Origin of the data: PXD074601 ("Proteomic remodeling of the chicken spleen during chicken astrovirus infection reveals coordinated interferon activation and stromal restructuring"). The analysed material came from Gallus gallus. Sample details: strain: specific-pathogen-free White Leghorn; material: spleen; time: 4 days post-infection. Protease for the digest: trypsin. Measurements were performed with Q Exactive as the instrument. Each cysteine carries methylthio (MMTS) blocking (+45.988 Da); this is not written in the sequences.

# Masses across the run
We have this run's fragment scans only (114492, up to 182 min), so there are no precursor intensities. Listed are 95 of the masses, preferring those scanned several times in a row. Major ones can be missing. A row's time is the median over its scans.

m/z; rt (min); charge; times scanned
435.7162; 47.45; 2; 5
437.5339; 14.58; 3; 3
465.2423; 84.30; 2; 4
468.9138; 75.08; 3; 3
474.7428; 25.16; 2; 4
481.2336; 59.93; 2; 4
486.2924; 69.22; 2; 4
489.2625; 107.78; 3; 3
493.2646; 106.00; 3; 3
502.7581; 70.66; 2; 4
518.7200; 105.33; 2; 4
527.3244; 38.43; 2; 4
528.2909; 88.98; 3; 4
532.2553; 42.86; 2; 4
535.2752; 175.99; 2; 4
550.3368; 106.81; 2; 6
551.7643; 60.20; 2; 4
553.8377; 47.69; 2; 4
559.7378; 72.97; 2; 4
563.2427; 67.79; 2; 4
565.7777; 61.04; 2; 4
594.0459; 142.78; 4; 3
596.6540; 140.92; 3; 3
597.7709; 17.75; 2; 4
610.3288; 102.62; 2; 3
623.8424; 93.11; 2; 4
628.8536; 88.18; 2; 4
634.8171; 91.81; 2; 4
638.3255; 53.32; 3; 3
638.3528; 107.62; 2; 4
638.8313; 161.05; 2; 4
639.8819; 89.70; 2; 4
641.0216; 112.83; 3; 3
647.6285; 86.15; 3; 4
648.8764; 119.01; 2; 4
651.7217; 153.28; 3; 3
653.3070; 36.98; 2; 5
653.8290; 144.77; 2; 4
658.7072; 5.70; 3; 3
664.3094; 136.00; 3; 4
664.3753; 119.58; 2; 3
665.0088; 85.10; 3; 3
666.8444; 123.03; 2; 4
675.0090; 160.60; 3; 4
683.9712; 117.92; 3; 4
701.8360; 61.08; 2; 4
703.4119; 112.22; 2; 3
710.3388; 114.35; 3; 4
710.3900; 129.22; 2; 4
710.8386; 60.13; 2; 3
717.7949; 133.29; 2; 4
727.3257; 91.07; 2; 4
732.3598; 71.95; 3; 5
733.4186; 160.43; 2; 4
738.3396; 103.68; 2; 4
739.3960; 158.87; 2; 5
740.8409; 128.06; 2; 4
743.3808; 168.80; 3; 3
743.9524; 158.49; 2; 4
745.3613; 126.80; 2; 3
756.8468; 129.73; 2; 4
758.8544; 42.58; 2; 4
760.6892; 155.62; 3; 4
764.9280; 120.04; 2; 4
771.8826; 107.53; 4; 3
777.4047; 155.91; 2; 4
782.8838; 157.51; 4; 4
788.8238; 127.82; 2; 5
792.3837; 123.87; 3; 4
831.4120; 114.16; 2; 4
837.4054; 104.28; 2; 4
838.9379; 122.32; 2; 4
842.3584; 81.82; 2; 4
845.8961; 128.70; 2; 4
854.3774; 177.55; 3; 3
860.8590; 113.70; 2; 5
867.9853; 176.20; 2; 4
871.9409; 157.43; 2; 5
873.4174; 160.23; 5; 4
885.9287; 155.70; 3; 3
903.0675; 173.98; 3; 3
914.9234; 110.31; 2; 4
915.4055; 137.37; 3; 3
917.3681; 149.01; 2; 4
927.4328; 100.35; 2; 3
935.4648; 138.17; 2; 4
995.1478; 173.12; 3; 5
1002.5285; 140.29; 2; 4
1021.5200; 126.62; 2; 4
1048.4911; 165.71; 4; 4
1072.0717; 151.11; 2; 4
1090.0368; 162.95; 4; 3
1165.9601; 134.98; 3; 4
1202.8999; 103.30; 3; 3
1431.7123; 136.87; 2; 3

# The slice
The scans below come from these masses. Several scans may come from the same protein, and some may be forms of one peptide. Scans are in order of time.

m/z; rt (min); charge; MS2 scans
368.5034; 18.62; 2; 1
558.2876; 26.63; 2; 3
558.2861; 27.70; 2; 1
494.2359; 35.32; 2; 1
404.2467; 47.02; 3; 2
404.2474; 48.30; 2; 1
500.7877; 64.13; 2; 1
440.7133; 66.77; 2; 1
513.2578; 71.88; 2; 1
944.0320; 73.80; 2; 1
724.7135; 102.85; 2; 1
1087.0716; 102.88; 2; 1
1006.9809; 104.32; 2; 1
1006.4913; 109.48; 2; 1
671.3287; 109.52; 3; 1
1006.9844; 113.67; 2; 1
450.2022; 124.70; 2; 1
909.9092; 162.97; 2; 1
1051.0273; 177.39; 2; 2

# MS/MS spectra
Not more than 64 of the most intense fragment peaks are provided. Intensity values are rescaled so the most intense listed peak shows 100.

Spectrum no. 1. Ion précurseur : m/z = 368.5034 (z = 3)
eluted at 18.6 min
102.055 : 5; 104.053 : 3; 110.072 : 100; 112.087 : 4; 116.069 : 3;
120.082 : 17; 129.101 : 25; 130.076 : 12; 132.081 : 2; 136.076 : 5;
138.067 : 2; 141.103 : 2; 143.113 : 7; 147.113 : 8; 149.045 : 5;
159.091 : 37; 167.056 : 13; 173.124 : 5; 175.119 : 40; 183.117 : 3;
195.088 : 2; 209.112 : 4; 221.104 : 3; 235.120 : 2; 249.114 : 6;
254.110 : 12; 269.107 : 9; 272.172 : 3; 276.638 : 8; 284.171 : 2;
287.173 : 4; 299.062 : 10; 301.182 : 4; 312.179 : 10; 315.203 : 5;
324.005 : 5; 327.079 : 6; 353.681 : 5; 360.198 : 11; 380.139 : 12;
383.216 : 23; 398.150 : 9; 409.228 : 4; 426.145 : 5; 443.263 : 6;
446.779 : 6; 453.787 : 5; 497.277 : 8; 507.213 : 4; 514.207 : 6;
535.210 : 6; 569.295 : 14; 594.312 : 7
Annotated peaks: 110.072 (imm(H)), 175.119 (y1), 159.091 (imm(W)), 383.216 (y3), 569.295 (y4), 380.139 (b3-H2O), 312.179 (y2), 398.150 (b3), 269.107 (b2), 276.638 (y4-NH3++), 535.210 (b4), 353.681 (y5++), 102.055 (imm(E)), 112.087 (imm(R-NH3)), 507.213 (a4), 104.053 (imm(M))
Interpretation: HMEHWAHR
How sure: very strong

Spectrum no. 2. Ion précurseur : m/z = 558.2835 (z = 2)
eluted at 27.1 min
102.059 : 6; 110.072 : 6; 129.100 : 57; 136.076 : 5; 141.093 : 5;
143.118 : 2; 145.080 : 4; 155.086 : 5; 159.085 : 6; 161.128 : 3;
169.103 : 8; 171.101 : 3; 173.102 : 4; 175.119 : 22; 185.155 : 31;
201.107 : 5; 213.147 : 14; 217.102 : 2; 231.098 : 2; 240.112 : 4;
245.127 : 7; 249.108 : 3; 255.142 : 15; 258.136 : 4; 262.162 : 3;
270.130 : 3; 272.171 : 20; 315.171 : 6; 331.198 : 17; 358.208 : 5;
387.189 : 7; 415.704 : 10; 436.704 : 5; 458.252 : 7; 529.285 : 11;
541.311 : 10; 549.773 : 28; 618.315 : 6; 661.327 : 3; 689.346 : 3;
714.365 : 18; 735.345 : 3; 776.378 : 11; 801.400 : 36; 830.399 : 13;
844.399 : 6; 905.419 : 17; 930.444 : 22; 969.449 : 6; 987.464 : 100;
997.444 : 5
Annotated peaks: 987.464 (y9), 801.400 (y7), 549.773 (precursor-NH3++), 930.444 (y8), 175.119 (y1), 272.171 (y2), 714.365 (y6), 255.142 (y2-NH3), 529.285 (y4), 458.252 (y3), 969.449 (y9-H2O), 315.171 (b3), 844.399 (b8)
Interpretation: KGESGQAWPR
How sure: very strong

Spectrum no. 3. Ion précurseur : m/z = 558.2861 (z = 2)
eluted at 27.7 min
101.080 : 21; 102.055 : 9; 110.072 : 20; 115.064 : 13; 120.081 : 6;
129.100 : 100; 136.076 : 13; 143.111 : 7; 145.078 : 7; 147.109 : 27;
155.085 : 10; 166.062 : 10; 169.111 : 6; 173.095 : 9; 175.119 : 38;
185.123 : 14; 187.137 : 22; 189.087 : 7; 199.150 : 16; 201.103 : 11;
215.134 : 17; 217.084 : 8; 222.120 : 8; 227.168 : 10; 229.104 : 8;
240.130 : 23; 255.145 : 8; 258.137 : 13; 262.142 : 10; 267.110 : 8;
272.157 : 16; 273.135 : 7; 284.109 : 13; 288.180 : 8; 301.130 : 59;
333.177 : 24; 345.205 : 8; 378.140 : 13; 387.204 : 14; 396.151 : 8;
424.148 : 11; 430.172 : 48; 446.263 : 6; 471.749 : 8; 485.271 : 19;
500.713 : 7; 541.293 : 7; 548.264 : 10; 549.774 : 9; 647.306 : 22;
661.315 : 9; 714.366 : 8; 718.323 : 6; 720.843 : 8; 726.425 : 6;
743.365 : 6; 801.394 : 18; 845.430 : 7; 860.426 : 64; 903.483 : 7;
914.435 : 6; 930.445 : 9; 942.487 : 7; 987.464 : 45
Same precursor as scan 2. The peaks in common include scan 2's y1, y6, y7, y8 and y9.
Annotated peaks: 987.464 (y9), 175.119 (y1), 801.394 (y7), 930.445 (y8), 549.774 (precursor-NH3++), 102.055 (imm(E)), 714.366 (y6), 255.145 (y2-NH3)
Interpretation: KGESGQAWPR
How sure: strong

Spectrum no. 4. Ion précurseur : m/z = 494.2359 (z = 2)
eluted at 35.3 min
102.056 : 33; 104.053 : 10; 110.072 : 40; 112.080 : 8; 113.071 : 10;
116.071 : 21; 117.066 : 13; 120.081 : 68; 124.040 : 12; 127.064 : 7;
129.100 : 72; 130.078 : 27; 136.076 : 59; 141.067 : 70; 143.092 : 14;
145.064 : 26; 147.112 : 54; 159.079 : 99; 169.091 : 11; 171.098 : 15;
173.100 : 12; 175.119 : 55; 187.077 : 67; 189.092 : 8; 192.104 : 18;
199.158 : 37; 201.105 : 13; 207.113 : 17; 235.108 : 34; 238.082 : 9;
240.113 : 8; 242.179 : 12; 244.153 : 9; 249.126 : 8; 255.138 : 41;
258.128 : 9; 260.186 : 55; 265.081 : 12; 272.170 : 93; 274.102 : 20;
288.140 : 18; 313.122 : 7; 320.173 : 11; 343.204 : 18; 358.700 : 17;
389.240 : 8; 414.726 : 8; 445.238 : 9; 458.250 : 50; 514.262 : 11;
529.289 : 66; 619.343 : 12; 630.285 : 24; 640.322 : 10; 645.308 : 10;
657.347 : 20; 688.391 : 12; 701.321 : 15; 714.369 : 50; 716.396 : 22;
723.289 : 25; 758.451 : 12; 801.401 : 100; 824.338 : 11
Relative to scan 2, this peptide measures about 128.10 Da lighter. Recurring here: that scan's y1, y2, y3, y4, y6 and y7.
Annotated peaks: 801.401 (y7), 272.170 (y2), 529.289 (y4), 175.119 (y1), 714.369 (y6), 458.250 (y3), 102.056 (imm(E)), 657.347 (y5), 274.102 (b3), 640.322 (y5-NH3)
Interpretation: GESGQAWPR
How sure: very strong

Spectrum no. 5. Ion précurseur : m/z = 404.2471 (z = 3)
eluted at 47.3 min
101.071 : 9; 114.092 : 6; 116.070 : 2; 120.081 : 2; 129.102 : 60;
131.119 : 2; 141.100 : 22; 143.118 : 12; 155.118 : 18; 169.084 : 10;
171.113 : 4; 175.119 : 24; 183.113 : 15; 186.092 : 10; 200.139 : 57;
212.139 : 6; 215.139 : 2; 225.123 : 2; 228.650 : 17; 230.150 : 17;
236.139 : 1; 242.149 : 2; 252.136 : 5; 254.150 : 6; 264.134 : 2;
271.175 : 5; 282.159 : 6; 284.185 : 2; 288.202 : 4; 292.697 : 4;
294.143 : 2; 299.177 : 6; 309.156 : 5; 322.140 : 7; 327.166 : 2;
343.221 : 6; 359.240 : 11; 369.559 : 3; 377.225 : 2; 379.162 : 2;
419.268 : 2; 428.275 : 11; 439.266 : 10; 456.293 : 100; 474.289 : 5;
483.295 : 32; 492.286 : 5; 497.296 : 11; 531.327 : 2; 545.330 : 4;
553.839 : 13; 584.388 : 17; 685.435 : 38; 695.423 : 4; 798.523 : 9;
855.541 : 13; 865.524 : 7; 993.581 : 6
Annotated peaks: 456.293 (y4), 175.119 (y1), 228.650 (y4++), 359.240 (y3), 439.266 (y4-NH3), 271.175 (y2-NH3), 288.202 (y2)
Interpretation: LVSERGLPALR
How sure: moderate

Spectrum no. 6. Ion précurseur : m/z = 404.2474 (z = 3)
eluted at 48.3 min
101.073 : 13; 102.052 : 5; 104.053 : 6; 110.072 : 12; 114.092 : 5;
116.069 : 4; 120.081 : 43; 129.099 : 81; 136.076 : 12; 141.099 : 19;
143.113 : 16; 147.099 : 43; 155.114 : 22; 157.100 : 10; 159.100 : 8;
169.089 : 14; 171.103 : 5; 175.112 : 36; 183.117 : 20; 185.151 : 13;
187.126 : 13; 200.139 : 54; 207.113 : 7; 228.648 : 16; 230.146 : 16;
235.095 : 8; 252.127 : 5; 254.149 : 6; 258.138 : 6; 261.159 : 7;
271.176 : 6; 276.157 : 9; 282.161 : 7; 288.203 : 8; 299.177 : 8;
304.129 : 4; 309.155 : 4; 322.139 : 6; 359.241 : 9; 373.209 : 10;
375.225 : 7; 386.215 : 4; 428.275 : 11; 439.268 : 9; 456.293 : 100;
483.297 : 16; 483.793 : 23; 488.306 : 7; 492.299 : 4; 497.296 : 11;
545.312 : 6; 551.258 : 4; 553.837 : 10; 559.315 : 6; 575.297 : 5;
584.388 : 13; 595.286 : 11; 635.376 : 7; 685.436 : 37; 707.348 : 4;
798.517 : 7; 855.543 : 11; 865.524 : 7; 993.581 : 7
Annotated peaks: 456.293 (y4), 228.648 (y4++), 359.241 (y3), 439.268 (y4-NH3), 288.203 (y2), 271.176 (y2-NH3)
Interpretation: LVSERGLPALR
How sure: weak

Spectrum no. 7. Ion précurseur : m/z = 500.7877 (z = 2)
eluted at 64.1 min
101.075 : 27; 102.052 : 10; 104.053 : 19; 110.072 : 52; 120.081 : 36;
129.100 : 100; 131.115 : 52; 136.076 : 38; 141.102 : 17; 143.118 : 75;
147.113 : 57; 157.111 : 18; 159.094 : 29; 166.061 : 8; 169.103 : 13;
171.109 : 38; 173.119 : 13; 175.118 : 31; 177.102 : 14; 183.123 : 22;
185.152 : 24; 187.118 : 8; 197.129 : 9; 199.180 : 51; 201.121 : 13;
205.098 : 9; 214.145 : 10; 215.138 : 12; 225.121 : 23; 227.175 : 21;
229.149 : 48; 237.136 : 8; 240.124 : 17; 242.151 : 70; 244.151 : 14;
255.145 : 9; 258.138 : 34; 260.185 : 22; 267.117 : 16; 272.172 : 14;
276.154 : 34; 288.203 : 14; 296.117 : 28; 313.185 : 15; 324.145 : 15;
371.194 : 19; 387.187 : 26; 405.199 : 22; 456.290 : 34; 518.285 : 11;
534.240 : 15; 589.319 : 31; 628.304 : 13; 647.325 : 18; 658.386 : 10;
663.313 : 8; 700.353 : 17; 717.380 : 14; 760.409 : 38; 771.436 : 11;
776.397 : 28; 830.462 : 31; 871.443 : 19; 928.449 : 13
Annotated peaks: 143.118 (a2), 147.113 (y1), 276.154 (y2), 589.319 (y5), 830.462 (y7), 387.187 (y3-H2O), 405.199 (y3), 700.353 (y6-NH3), 313.185 (int(LQA)), 717.380 (y6), 518.285 (y4)
Interpretation: AVLQALEEK
How sure: very strong

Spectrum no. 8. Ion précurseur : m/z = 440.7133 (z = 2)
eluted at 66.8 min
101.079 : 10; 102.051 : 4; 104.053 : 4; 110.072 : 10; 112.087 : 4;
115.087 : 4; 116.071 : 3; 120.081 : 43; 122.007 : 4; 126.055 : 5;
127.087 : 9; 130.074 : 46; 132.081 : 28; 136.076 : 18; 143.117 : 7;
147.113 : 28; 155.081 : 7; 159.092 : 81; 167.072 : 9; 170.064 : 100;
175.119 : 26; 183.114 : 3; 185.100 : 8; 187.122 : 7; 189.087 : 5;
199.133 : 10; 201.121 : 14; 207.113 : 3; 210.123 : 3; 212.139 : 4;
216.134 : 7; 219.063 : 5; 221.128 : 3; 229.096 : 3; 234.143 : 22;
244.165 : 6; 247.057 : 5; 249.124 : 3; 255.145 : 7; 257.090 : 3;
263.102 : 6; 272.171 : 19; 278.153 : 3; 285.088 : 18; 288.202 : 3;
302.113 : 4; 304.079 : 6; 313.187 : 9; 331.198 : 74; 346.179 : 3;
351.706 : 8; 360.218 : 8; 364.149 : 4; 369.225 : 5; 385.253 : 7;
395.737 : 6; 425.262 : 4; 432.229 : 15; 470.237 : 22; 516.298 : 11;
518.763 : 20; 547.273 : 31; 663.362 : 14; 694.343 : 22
Annotated peaks: 159.092 (imm(W)), 331.198 (y3), 120.081 (imm(F)), 147.113 (y1), 234.143 (y2), 694.343 (y6), 313.187 (y3-H2O), 216.134 (y2-H2O), 302.113 (b2), 364.149 (int(DFT)), 346.179 (int(FTP))
Interpretation: WDFTPSK
How sure: strong

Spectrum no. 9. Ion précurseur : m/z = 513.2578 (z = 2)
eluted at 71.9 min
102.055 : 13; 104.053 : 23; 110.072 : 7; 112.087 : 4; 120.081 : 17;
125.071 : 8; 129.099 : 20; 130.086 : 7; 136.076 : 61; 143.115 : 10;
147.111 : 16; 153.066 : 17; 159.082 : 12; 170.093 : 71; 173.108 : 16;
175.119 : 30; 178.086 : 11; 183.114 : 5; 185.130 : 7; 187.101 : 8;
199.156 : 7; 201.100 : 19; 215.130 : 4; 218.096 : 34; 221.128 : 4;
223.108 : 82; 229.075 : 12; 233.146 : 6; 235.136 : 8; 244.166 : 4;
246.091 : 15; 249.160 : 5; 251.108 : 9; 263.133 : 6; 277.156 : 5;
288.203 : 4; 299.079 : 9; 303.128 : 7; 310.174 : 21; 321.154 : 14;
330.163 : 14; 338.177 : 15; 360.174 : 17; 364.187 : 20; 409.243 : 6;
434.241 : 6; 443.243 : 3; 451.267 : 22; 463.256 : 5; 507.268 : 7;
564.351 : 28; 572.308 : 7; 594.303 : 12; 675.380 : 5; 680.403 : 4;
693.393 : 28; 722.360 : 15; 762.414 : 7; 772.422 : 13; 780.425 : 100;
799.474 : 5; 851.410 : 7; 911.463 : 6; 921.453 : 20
Annotated peaks: 780.425 (y6), 136.076 (imm(Y)), 218.096 (a2), 175.119 (y1), 693.393 (y5), 564.351 (y4), 104.053 (imm(M)), 451.267 (y3), 246.091 (b2), 321.154 (y2-NH3), 102.055 (imm(E)), 762.414 (y6-H2O), 434.241 (y3-NH3), 911.463 (y7), 675.380 (y5-H2O), 112.087 (imm(R-NH3))
Interpretation: NMSEILYR
How sure: very strong

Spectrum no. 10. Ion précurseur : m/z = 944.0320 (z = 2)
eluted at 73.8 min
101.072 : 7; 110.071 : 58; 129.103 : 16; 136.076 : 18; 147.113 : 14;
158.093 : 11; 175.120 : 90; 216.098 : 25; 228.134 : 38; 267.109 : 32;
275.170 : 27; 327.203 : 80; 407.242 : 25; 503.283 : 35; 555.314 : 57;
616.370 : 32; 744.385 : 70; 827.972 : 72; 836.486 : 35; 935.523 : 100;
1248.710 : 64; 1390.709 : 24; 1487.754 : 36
Annotated peaks: nothing assigned
Interpretation: unassigned

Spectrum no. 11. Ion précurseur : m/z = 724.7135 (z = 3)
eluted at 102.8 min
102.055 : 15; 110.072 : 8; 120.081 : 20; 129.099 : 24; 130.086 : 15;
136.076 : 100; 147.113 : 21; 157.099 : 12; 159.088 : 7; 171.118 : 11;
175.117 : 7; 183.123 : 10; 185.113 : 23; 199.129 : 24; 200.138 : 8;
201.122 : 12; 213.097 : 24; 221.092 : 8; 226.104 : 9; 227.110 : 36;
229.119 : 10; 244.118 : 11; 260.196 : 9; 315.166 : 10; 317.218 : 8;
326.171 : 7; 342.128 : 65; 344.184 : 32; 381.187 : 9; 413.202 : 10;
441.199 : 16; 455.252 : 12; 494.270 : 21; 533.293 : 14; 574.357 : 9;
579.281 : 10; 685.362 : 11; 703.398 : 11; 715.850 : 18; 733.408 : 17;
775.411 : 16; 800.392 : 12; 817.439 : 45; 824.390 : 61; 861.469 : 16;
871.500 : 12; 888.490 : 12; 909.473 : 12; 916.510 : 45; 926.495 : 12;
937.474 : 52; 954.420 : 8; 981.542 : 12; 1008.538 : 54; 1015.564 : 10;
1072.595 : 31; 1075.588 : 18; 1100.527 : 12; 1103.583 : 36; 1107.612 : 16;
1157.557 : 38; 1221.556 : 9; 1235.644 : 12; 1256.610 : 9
Annotated peaks: 136.076 (imm(Y)), 824.390 (b9), 1008.538 (y19++), 937.474 (b10), 817.439 (y7), 916.510 (y8), 1157.557 (b12), 1072.595 (y10), 147.113 (y1), 494.270 (b5), 130.086 (y1-NH3), 102.055 (imm(E)), 157.099 (b2), 1235.644 (y11), 201.122 (int(SL)), 1100.527 (b11), 909.473 (a10), 703.398 (y6), 315.166 (int(NSL)), 1015.564 (y9), 579.281 (b12++), 229.119 (int(DI)), 260.196 (y2), 574.357 (y5), 1256.610 (b13), 381.187 (b4), 221.092 (int(YG)), 110.072 (imm(H))
Interpretation: VGSHITGGDIYGVVNENSLIK
How sure: very strong

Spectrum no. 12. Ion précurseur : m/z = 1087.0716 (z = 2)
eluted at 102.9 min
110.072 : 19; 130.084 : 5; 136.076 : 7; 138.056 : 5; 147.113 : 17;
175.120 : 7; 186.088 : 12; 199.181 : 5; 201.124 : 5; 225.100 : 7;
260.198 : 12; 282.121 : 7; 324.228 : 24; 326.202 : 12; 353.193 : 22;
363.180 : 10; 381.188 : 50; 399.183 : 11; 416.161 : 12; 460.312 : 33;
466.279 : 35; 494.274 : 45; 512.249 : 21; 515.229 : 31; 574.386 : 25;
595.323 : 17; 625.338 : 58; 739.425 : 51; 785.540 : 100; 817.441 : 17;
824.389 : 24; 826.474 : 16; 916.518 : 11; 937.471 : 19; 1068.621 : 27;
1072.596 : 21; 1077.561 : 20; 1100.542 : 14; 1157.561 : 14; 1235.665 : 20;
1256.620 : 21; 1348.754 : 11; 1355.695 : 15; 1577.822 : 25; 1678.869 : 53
Annotated peaks: 1678.869 (y16), 381.188 (b4), 494.274 (b5), 466.279 (a5), 460.312 (y4), 1577.822 (y15), 824.389 (b9), 353.193 (a4), 1256.620 (b13), 1072.596 (y10), 1077.561 (precursor-H2O++), 1235.665 (y11), 110.072 (imm(H)), 937.471 (b10), 817.441 (y7), 595.323 (b6), 147.113 (y1), 1355.695 (b14), 1157.561 (b12), 1100.542 (b11), 260.198 (y2), 916.518 (y8), 1348.754 (y12), 363.180 (b4-H2O), 136.076 (imm(Y)), 282.121 (int(GSH)), 225.100 (int(SH)), 130.084 (y1-NH3), 201.124 (int(SL))
Interpretation: VGSHITGGDIYGVVNENSLIK with an M+1 precursor
How sure: very strong

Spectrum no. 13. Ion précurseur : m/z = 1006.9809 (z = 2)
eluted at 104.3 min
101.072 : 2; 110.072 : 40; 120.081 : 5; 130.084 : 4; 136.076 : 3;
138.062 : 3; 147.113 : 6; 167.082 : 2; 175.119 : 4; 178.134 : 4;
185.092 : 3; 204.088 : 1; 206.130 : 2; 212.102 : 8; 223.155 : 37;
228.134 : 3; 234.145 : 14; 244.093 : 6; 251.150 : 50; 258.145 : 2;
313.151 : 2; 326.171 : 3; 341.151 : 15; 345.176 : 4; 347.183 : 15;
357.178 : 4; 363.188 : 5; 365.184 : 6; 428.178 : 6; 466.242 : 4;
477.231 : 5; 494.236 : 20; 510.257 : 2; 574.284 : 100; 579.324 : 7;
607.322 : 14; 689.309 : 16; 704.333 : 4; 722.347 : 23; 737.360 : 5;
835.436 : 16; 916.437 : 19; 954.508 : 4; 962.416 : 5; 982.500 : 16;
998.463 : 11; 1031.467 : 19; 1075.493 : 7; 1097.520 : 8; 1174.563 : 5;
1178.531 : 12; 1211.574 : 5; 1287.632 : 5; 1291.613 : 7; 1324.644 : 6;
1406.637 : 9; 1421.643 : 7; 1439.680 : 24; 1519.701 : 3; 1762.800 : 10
Annotated peaks: 574.284 (y5), 251.150 (b2), 110.072 (imm(H)), 223.155 (a2), 1439.680 (b12), 722.347 (b6), 494.236 (b4), 1031.467 (y9), 916.437 (y8), 689.309 (y6), 982.500 (b8), 835.436 (b7), 347.183 (b3-H2O), 234.145 (y2), 607.322 (b5), 1178.531 (y10), 998.463 (precursor-NH3++), 1762.800 (y15), 1406.637 (y12), 212.102 (int(PN)), 1097.520 (b9), 1291.613 (y11), 579.324 (a5), 244.093 (int(NE)), 428.178 (int(PNES)), 147.113 (y1), 1324.644 (b11), 363.188 (y3), 1211.574 (b10), 120.081 (imm(F)), 477.231 (y4), 704.333 (b6-H2O), 345.176 (y3-H2O), 357.178 (int(LNE)), 130.084 (y1-NH3), 954.508 (a8), 466.242 (a4), 228.134 (int(LN)), 326.171 (int(IDP))
Interpretation: HLNEIDLFN(+0.98)NIDPNESK
How sure: very strong

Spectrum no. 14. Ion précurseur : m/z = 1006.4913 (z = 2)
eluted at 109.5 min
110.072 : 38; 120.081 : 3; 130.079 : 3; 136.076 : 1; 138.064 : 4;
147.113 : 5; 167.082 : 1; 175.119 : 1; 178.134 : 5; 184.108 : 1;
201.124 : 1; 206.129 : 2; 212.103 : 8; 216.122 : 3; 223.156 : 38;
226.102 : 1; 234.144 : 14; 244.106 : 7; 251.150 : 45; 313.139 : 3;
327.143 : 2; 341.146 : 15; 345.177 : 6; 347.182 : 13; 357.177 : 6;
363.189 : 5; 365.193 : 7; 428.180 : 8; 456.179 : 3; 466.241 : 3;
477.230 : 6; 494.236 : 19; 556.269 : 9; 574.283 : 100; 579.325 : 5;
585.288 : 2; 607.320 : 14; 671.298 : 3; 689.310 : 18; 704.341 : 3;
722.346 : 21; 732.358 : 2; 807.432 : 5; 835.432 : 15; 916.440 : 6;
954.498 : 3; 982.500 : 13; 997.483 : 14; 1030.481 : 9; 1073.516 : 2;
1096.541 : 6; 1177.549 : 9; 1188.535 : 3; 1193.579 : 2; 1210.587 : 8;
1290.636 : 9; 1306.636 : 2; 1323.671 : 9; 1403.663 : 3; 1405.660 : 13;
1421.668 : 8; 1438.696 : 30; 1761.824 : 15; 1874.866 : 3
Relative to scan 13, this peptide measures about 0.98 Da lighter. Shared peaks include that scan's b8, y1, y2, y3, y4, y5, y6 and y8. Shifted by that mass: that scan's b9 to 1096.541, b10 to 1210.587, b11 to 1323.671, b12 to 1438.696, y9 to 1030.481.
Annotated peaks: 574.283 (y5), 251.150 (b2), 110.072 (imm(H)), 223.156 (a2), 1438.696 (b12), 722.346 (b6), 494.236 (b4), 689.310 (y6), 835.432 (b7), 1761.824 (y15), 341.146 (int(PNE)), 234.144 (y2), 607.320 (b5), 997.483 (precursor-H2O++), 347.182 (b3-H2O), 982.500 (b8), 1405.660 (y12), 1030.481 (y9), 1177.549 (y10), 1323.671 (b11), 1290.636 (y11), 556.269 (y5-H2O), 1210.587 (b10), 1421.668 (b12-NH3), 212.103 (int(PN)), 428.180 (int(PNES)), 365.193 (b3), 1096.541 (b9), 345.177 (y3-H2O), 916.440 (y8), 477.230 (y4), 357.177 (int(LNE)), 579.325 (a5), 363.189 (y3), 147.113 (y1), 807.432 (a7), 704.341 (b6-H2O), 671.298 (y6-H2O), 120.081 (imm(F)), 466.241 (a4), 1306.636 (b11-NH3), 184.108 (int(PN-CO))
Interpretation: HLNEIDLFNNIDPNESK
How sure: very strong

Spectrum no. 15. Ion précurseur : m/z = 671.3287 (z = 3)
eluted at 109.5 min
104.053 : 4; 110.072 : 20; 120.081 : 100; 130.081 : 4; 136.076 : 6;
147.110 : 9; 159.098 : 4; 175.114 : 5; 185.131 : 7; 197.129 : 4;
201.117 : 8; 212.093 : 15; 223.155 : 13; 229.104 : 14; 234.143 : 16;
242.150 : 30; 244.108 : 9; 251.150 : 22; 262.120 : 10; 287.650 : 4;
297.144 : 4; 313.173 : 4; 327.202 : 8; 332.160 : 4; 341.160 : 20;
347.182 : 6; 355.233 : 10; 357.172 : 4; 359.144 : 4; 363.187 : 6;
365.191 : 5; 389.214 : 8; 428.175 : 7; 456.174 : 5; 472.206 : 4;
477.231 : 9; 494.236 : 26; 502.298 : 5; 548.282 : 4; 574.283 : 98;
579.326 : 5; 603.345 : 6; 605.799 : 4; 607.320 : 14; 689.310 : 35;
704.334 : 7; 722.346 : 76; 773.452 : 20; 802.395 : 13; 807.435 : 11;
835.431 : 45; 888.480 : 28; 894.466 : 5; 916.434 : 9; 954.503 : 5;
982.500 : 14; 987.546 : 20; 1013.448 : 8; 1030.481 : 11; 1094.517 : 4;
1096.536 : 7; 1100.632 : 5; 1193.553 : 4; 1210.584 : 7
Same neutral mass as scan 14, at another charge and at about the same time. Shared peaks include that scan's y1, y2, y3, y4, y5, y6, y8 and y9.
Annotated peaks: 120.081 (imm(F)), 574.283 (y5), 722.346 (b6), 835.431 (b7), 689.310 (y6), 494.236 (b4), 251.150 (b2), 110.072 (imm(H)), 234.143 (y2), 982.500 (b8), 607.320 (b5), 223.155 (a2), 802.395 (y7), 1030.481 (y9), 807.435 (a7), 262.120 (int(FN)), 147.110 (y1), 916.434 (y8), 477.231 (y4), 1013.448 (y9-NH3), 428.175 (int(PNES)), 704.334 (b6-H2O), 1096.536 (b9), 1210.584 (b10), 347.182 (b3-H2O), 363.187 (y3), 456.174 (int(DPNE)), 954.503 (a8), 365.191 (b3), 579.326 (a5), 472.206 (int(NEID)), 605.799 (b10++), 1193.553 (b10-NH3)
Interpretation: HLNEIDLFNNIDPNESK
How sure: very strong

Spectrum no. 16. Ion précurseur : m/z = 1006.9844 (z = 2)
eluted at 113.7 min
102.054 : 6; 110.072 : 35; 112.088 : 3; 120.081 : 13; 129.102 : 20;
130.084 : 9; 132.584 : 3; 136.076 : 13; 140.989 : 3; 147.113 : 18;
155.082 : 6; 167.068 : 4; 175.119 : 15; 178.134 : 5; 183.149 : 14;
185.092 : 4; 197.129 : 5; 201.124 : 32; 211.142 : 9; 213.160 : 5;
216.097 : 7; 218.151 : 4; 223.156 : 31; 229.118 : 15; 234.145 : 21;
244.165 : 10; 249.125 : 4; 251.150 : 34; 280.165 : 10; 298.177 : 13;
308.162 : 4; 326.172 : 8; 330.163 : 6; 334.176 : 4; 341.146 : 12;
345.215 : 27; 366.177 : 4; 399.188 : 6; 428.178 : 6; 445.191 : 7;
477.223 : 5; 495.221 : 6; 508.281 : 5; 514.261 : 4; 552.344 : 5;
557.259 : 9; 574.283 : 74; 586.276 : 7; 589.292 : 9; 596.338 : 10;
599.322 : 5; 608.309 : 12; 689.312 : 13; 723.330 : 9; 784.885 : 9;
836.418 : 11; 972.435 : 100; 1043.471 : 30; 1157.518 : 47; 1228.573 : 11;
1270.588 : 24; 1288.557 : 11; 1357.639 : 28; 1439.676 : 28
Same precursor as scan 13, but 9 min later. A modification may sit on another residue here, which would move the fragments between the two sites. The peaks in common include scan 13's b2, b12, y1, y2, y5 and y6.
Annotated peaks: 574.283 (y5), 110.072 (imm(H)), 251.150 (b2), 223.156 (a2), 1439.676 (b12), 234.145 (y2), 129.102 (y1-H2O), 147.113 (y1), 689.312 (y6), 120.081 (imm(F)), 341.146 (int(PNE)), 608.309 (b5), 836.418 (b7), 130.084 (y1-NH3), 723.330 (b6), 557.259 (y5-NH3), 326.172 (int(IDP)), 102.054 (imm(E)), 428.178 (int(PNES)), 495.221 (b4), 366.177 (b3)
Interpretation: HLN(+0.98)EIDLFNNIDPNESK
How sure: very strong

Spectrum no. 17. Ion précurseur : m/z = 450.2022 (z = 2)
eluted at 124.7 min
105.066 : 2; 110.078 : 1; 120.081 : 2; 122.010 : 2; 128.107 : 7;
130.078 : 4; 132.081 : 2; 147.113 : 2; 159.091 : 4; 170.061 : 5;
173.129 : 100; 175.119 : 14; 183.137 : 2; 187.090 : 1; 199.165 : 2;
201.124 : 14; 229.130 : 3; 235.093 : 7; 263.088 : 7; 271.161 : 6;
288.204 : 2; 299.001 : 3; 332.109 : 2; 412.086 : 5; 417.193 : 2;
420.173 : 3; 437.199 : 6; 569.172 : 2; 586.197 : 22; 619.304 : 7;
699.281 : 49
Annotated peaks: 173.129 (a2), 699.281 (y5), 586.197 (y4), 175.119 (y1), 201.124 (b2), 263.088 (int(LC)), 235.093 (int(LC-CO)), 437.199 (y3), 412.086 (int(LCC)), 420.173 (y3-NH3), 299.001 (int(CC)), 569.172 (y4-NH3), 288.204 (y2)
Interpretation: SILCCLR
How sure: very strong

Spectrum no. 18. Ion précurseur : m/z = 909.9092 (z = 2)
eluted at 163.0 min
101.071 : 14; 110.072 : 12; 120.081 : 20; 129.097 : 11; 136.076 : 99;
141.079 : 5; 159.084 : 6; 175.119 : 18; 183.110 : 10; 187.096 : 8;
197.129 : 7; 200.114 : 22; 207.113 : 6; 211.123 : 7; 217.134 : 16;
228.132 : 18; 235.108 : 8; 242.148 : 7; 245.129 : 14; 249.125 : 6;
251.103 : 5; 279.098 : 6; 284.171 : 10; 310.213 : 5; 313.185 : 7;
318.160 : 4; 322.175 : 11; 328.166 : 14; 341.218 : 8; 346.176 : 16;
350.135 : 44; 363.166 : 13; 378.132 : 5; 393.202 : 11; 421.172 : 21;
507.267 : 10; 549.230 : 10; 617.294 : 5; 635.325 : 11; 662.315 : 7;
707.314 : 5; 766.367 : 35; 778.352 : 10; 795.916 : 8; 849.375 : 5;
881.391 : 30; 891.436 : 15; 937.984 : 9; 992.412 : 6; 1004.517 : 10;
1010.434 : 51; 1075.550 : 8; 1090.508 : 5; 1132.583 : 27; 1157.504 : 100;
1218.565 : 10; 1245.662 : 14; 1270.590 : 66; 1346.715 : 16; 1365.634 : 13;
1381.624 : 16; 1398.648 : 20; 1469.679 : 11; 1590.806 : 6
Annotated peaks: 1157.504 (y9), 136.076 (imm(Y)), 1270.590 (y10), 1010.434 (y8), 350.135 (b3), 766.367 (y6), 881.391 (y7), 421.172 (b4), 120.081 (imm(F)), 1398.648 (y11), 175.119 (y1), 1381.624 (y11-NH3), 101.071 (imm(Q)), 363.166 (int(YAQ)), 635.325 (y5), 1469.679 (y12), 507.267 (y4), 549.230 (b5), 235.108 (int(YA)), 662.315 (b6), 242.148 (int(QL)), 313.185 (int(AQL)), 207.113 (int(YA-CO)), 279.098 (int(DY)), 251.103 (int(DY-CO))
Interpretation: ADYAQLFEDMQNAFR
How sure: very strong
Looks chimeric with: LNPFTLGAIIAMYEHK [z=2] - 284.171 (y2), 707.314 (y5), 778.352 (y6), 891.436 (y7), 1004.517 (y8), 1132.583 (y10), 1245.662 (y11), 1346.715 (y12)

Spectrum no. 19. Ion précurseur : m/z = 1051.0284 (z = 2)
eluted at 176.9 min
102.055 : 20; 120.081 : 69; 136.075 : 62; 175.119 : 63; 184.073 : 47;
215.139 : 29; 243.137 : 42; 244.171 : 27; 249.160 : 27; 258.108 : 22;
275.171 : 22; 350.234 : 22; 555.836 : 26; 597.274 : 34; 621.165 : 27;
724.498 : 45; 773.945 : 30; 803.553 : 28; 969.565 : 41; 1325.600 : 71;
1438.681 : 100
Annotated peaks: nothing assigned
Interpretation: none found

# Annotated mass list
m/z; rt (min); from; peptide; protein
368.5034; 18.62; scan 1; HMEHWAHR; TIPIN
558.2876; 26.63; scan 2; KGESGQAWPR; PTGES3
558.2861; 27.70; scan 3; KGESGQAWPR; PTGES3
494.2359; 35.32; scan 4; GESGQAWPR; PTGES3
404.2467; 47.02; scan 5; LVSERGLPALR (uncertain); TIPIN, if the peptide is right
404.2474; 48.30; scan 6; LVSERGLPALR (only a guess); TIPIN, if the peptide is right
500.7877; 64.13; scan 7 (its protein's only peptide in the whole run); AVLQALEEK; GNL2 (rests on one peptide)
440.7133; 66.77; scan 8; WDFTPSK; ATP6V1A
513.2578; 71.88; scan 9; NMSEILYR; ATP6V1A
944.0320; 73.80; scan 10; not assigned; -
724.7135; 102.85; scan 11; VGSHITGGDIYGVVNENSLIK; ATP6V1A
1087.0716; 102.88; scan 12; VGSHITGGDIYGVVNENSLIK with an M+1 precursor; ATP6V1A
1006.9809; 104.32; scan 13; HLNEIDLFN(+0.98)NIDPNESK; PTGES3
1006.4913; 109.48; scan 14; HLNEIDLFNNIDPNESK; PTGES3
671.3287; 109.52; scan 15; HLNEIDLFNNIDPNESK; PTGES3
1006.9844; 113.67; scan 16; HLN(+0.98)EIDLFNNIDPNESK; PTGES3
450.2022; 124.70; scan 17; SILCCLR; PTGES3
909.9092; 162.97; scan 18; ADYAQLFEDMQNAFR; ATP6V1A
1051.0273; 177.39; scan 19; not assigned; -

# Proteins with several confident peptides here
- Scans 2, 3, 4, 13, 14, 15, 16 and 17: 4 peptides of Prostaglandin E synthase 3 (PTGES3, Q90955). These scans cover residues 35-51 and 58-74 of its 146 residues.
- Scans 8, 9, 11, 12 and 18: 4 peptides of V-type proton ATPase catalytic subunit A (ATP6V1A, Q90647). These scans cover residues 133-139, 143-163, 573-580 and 599-613 of its 617 residues.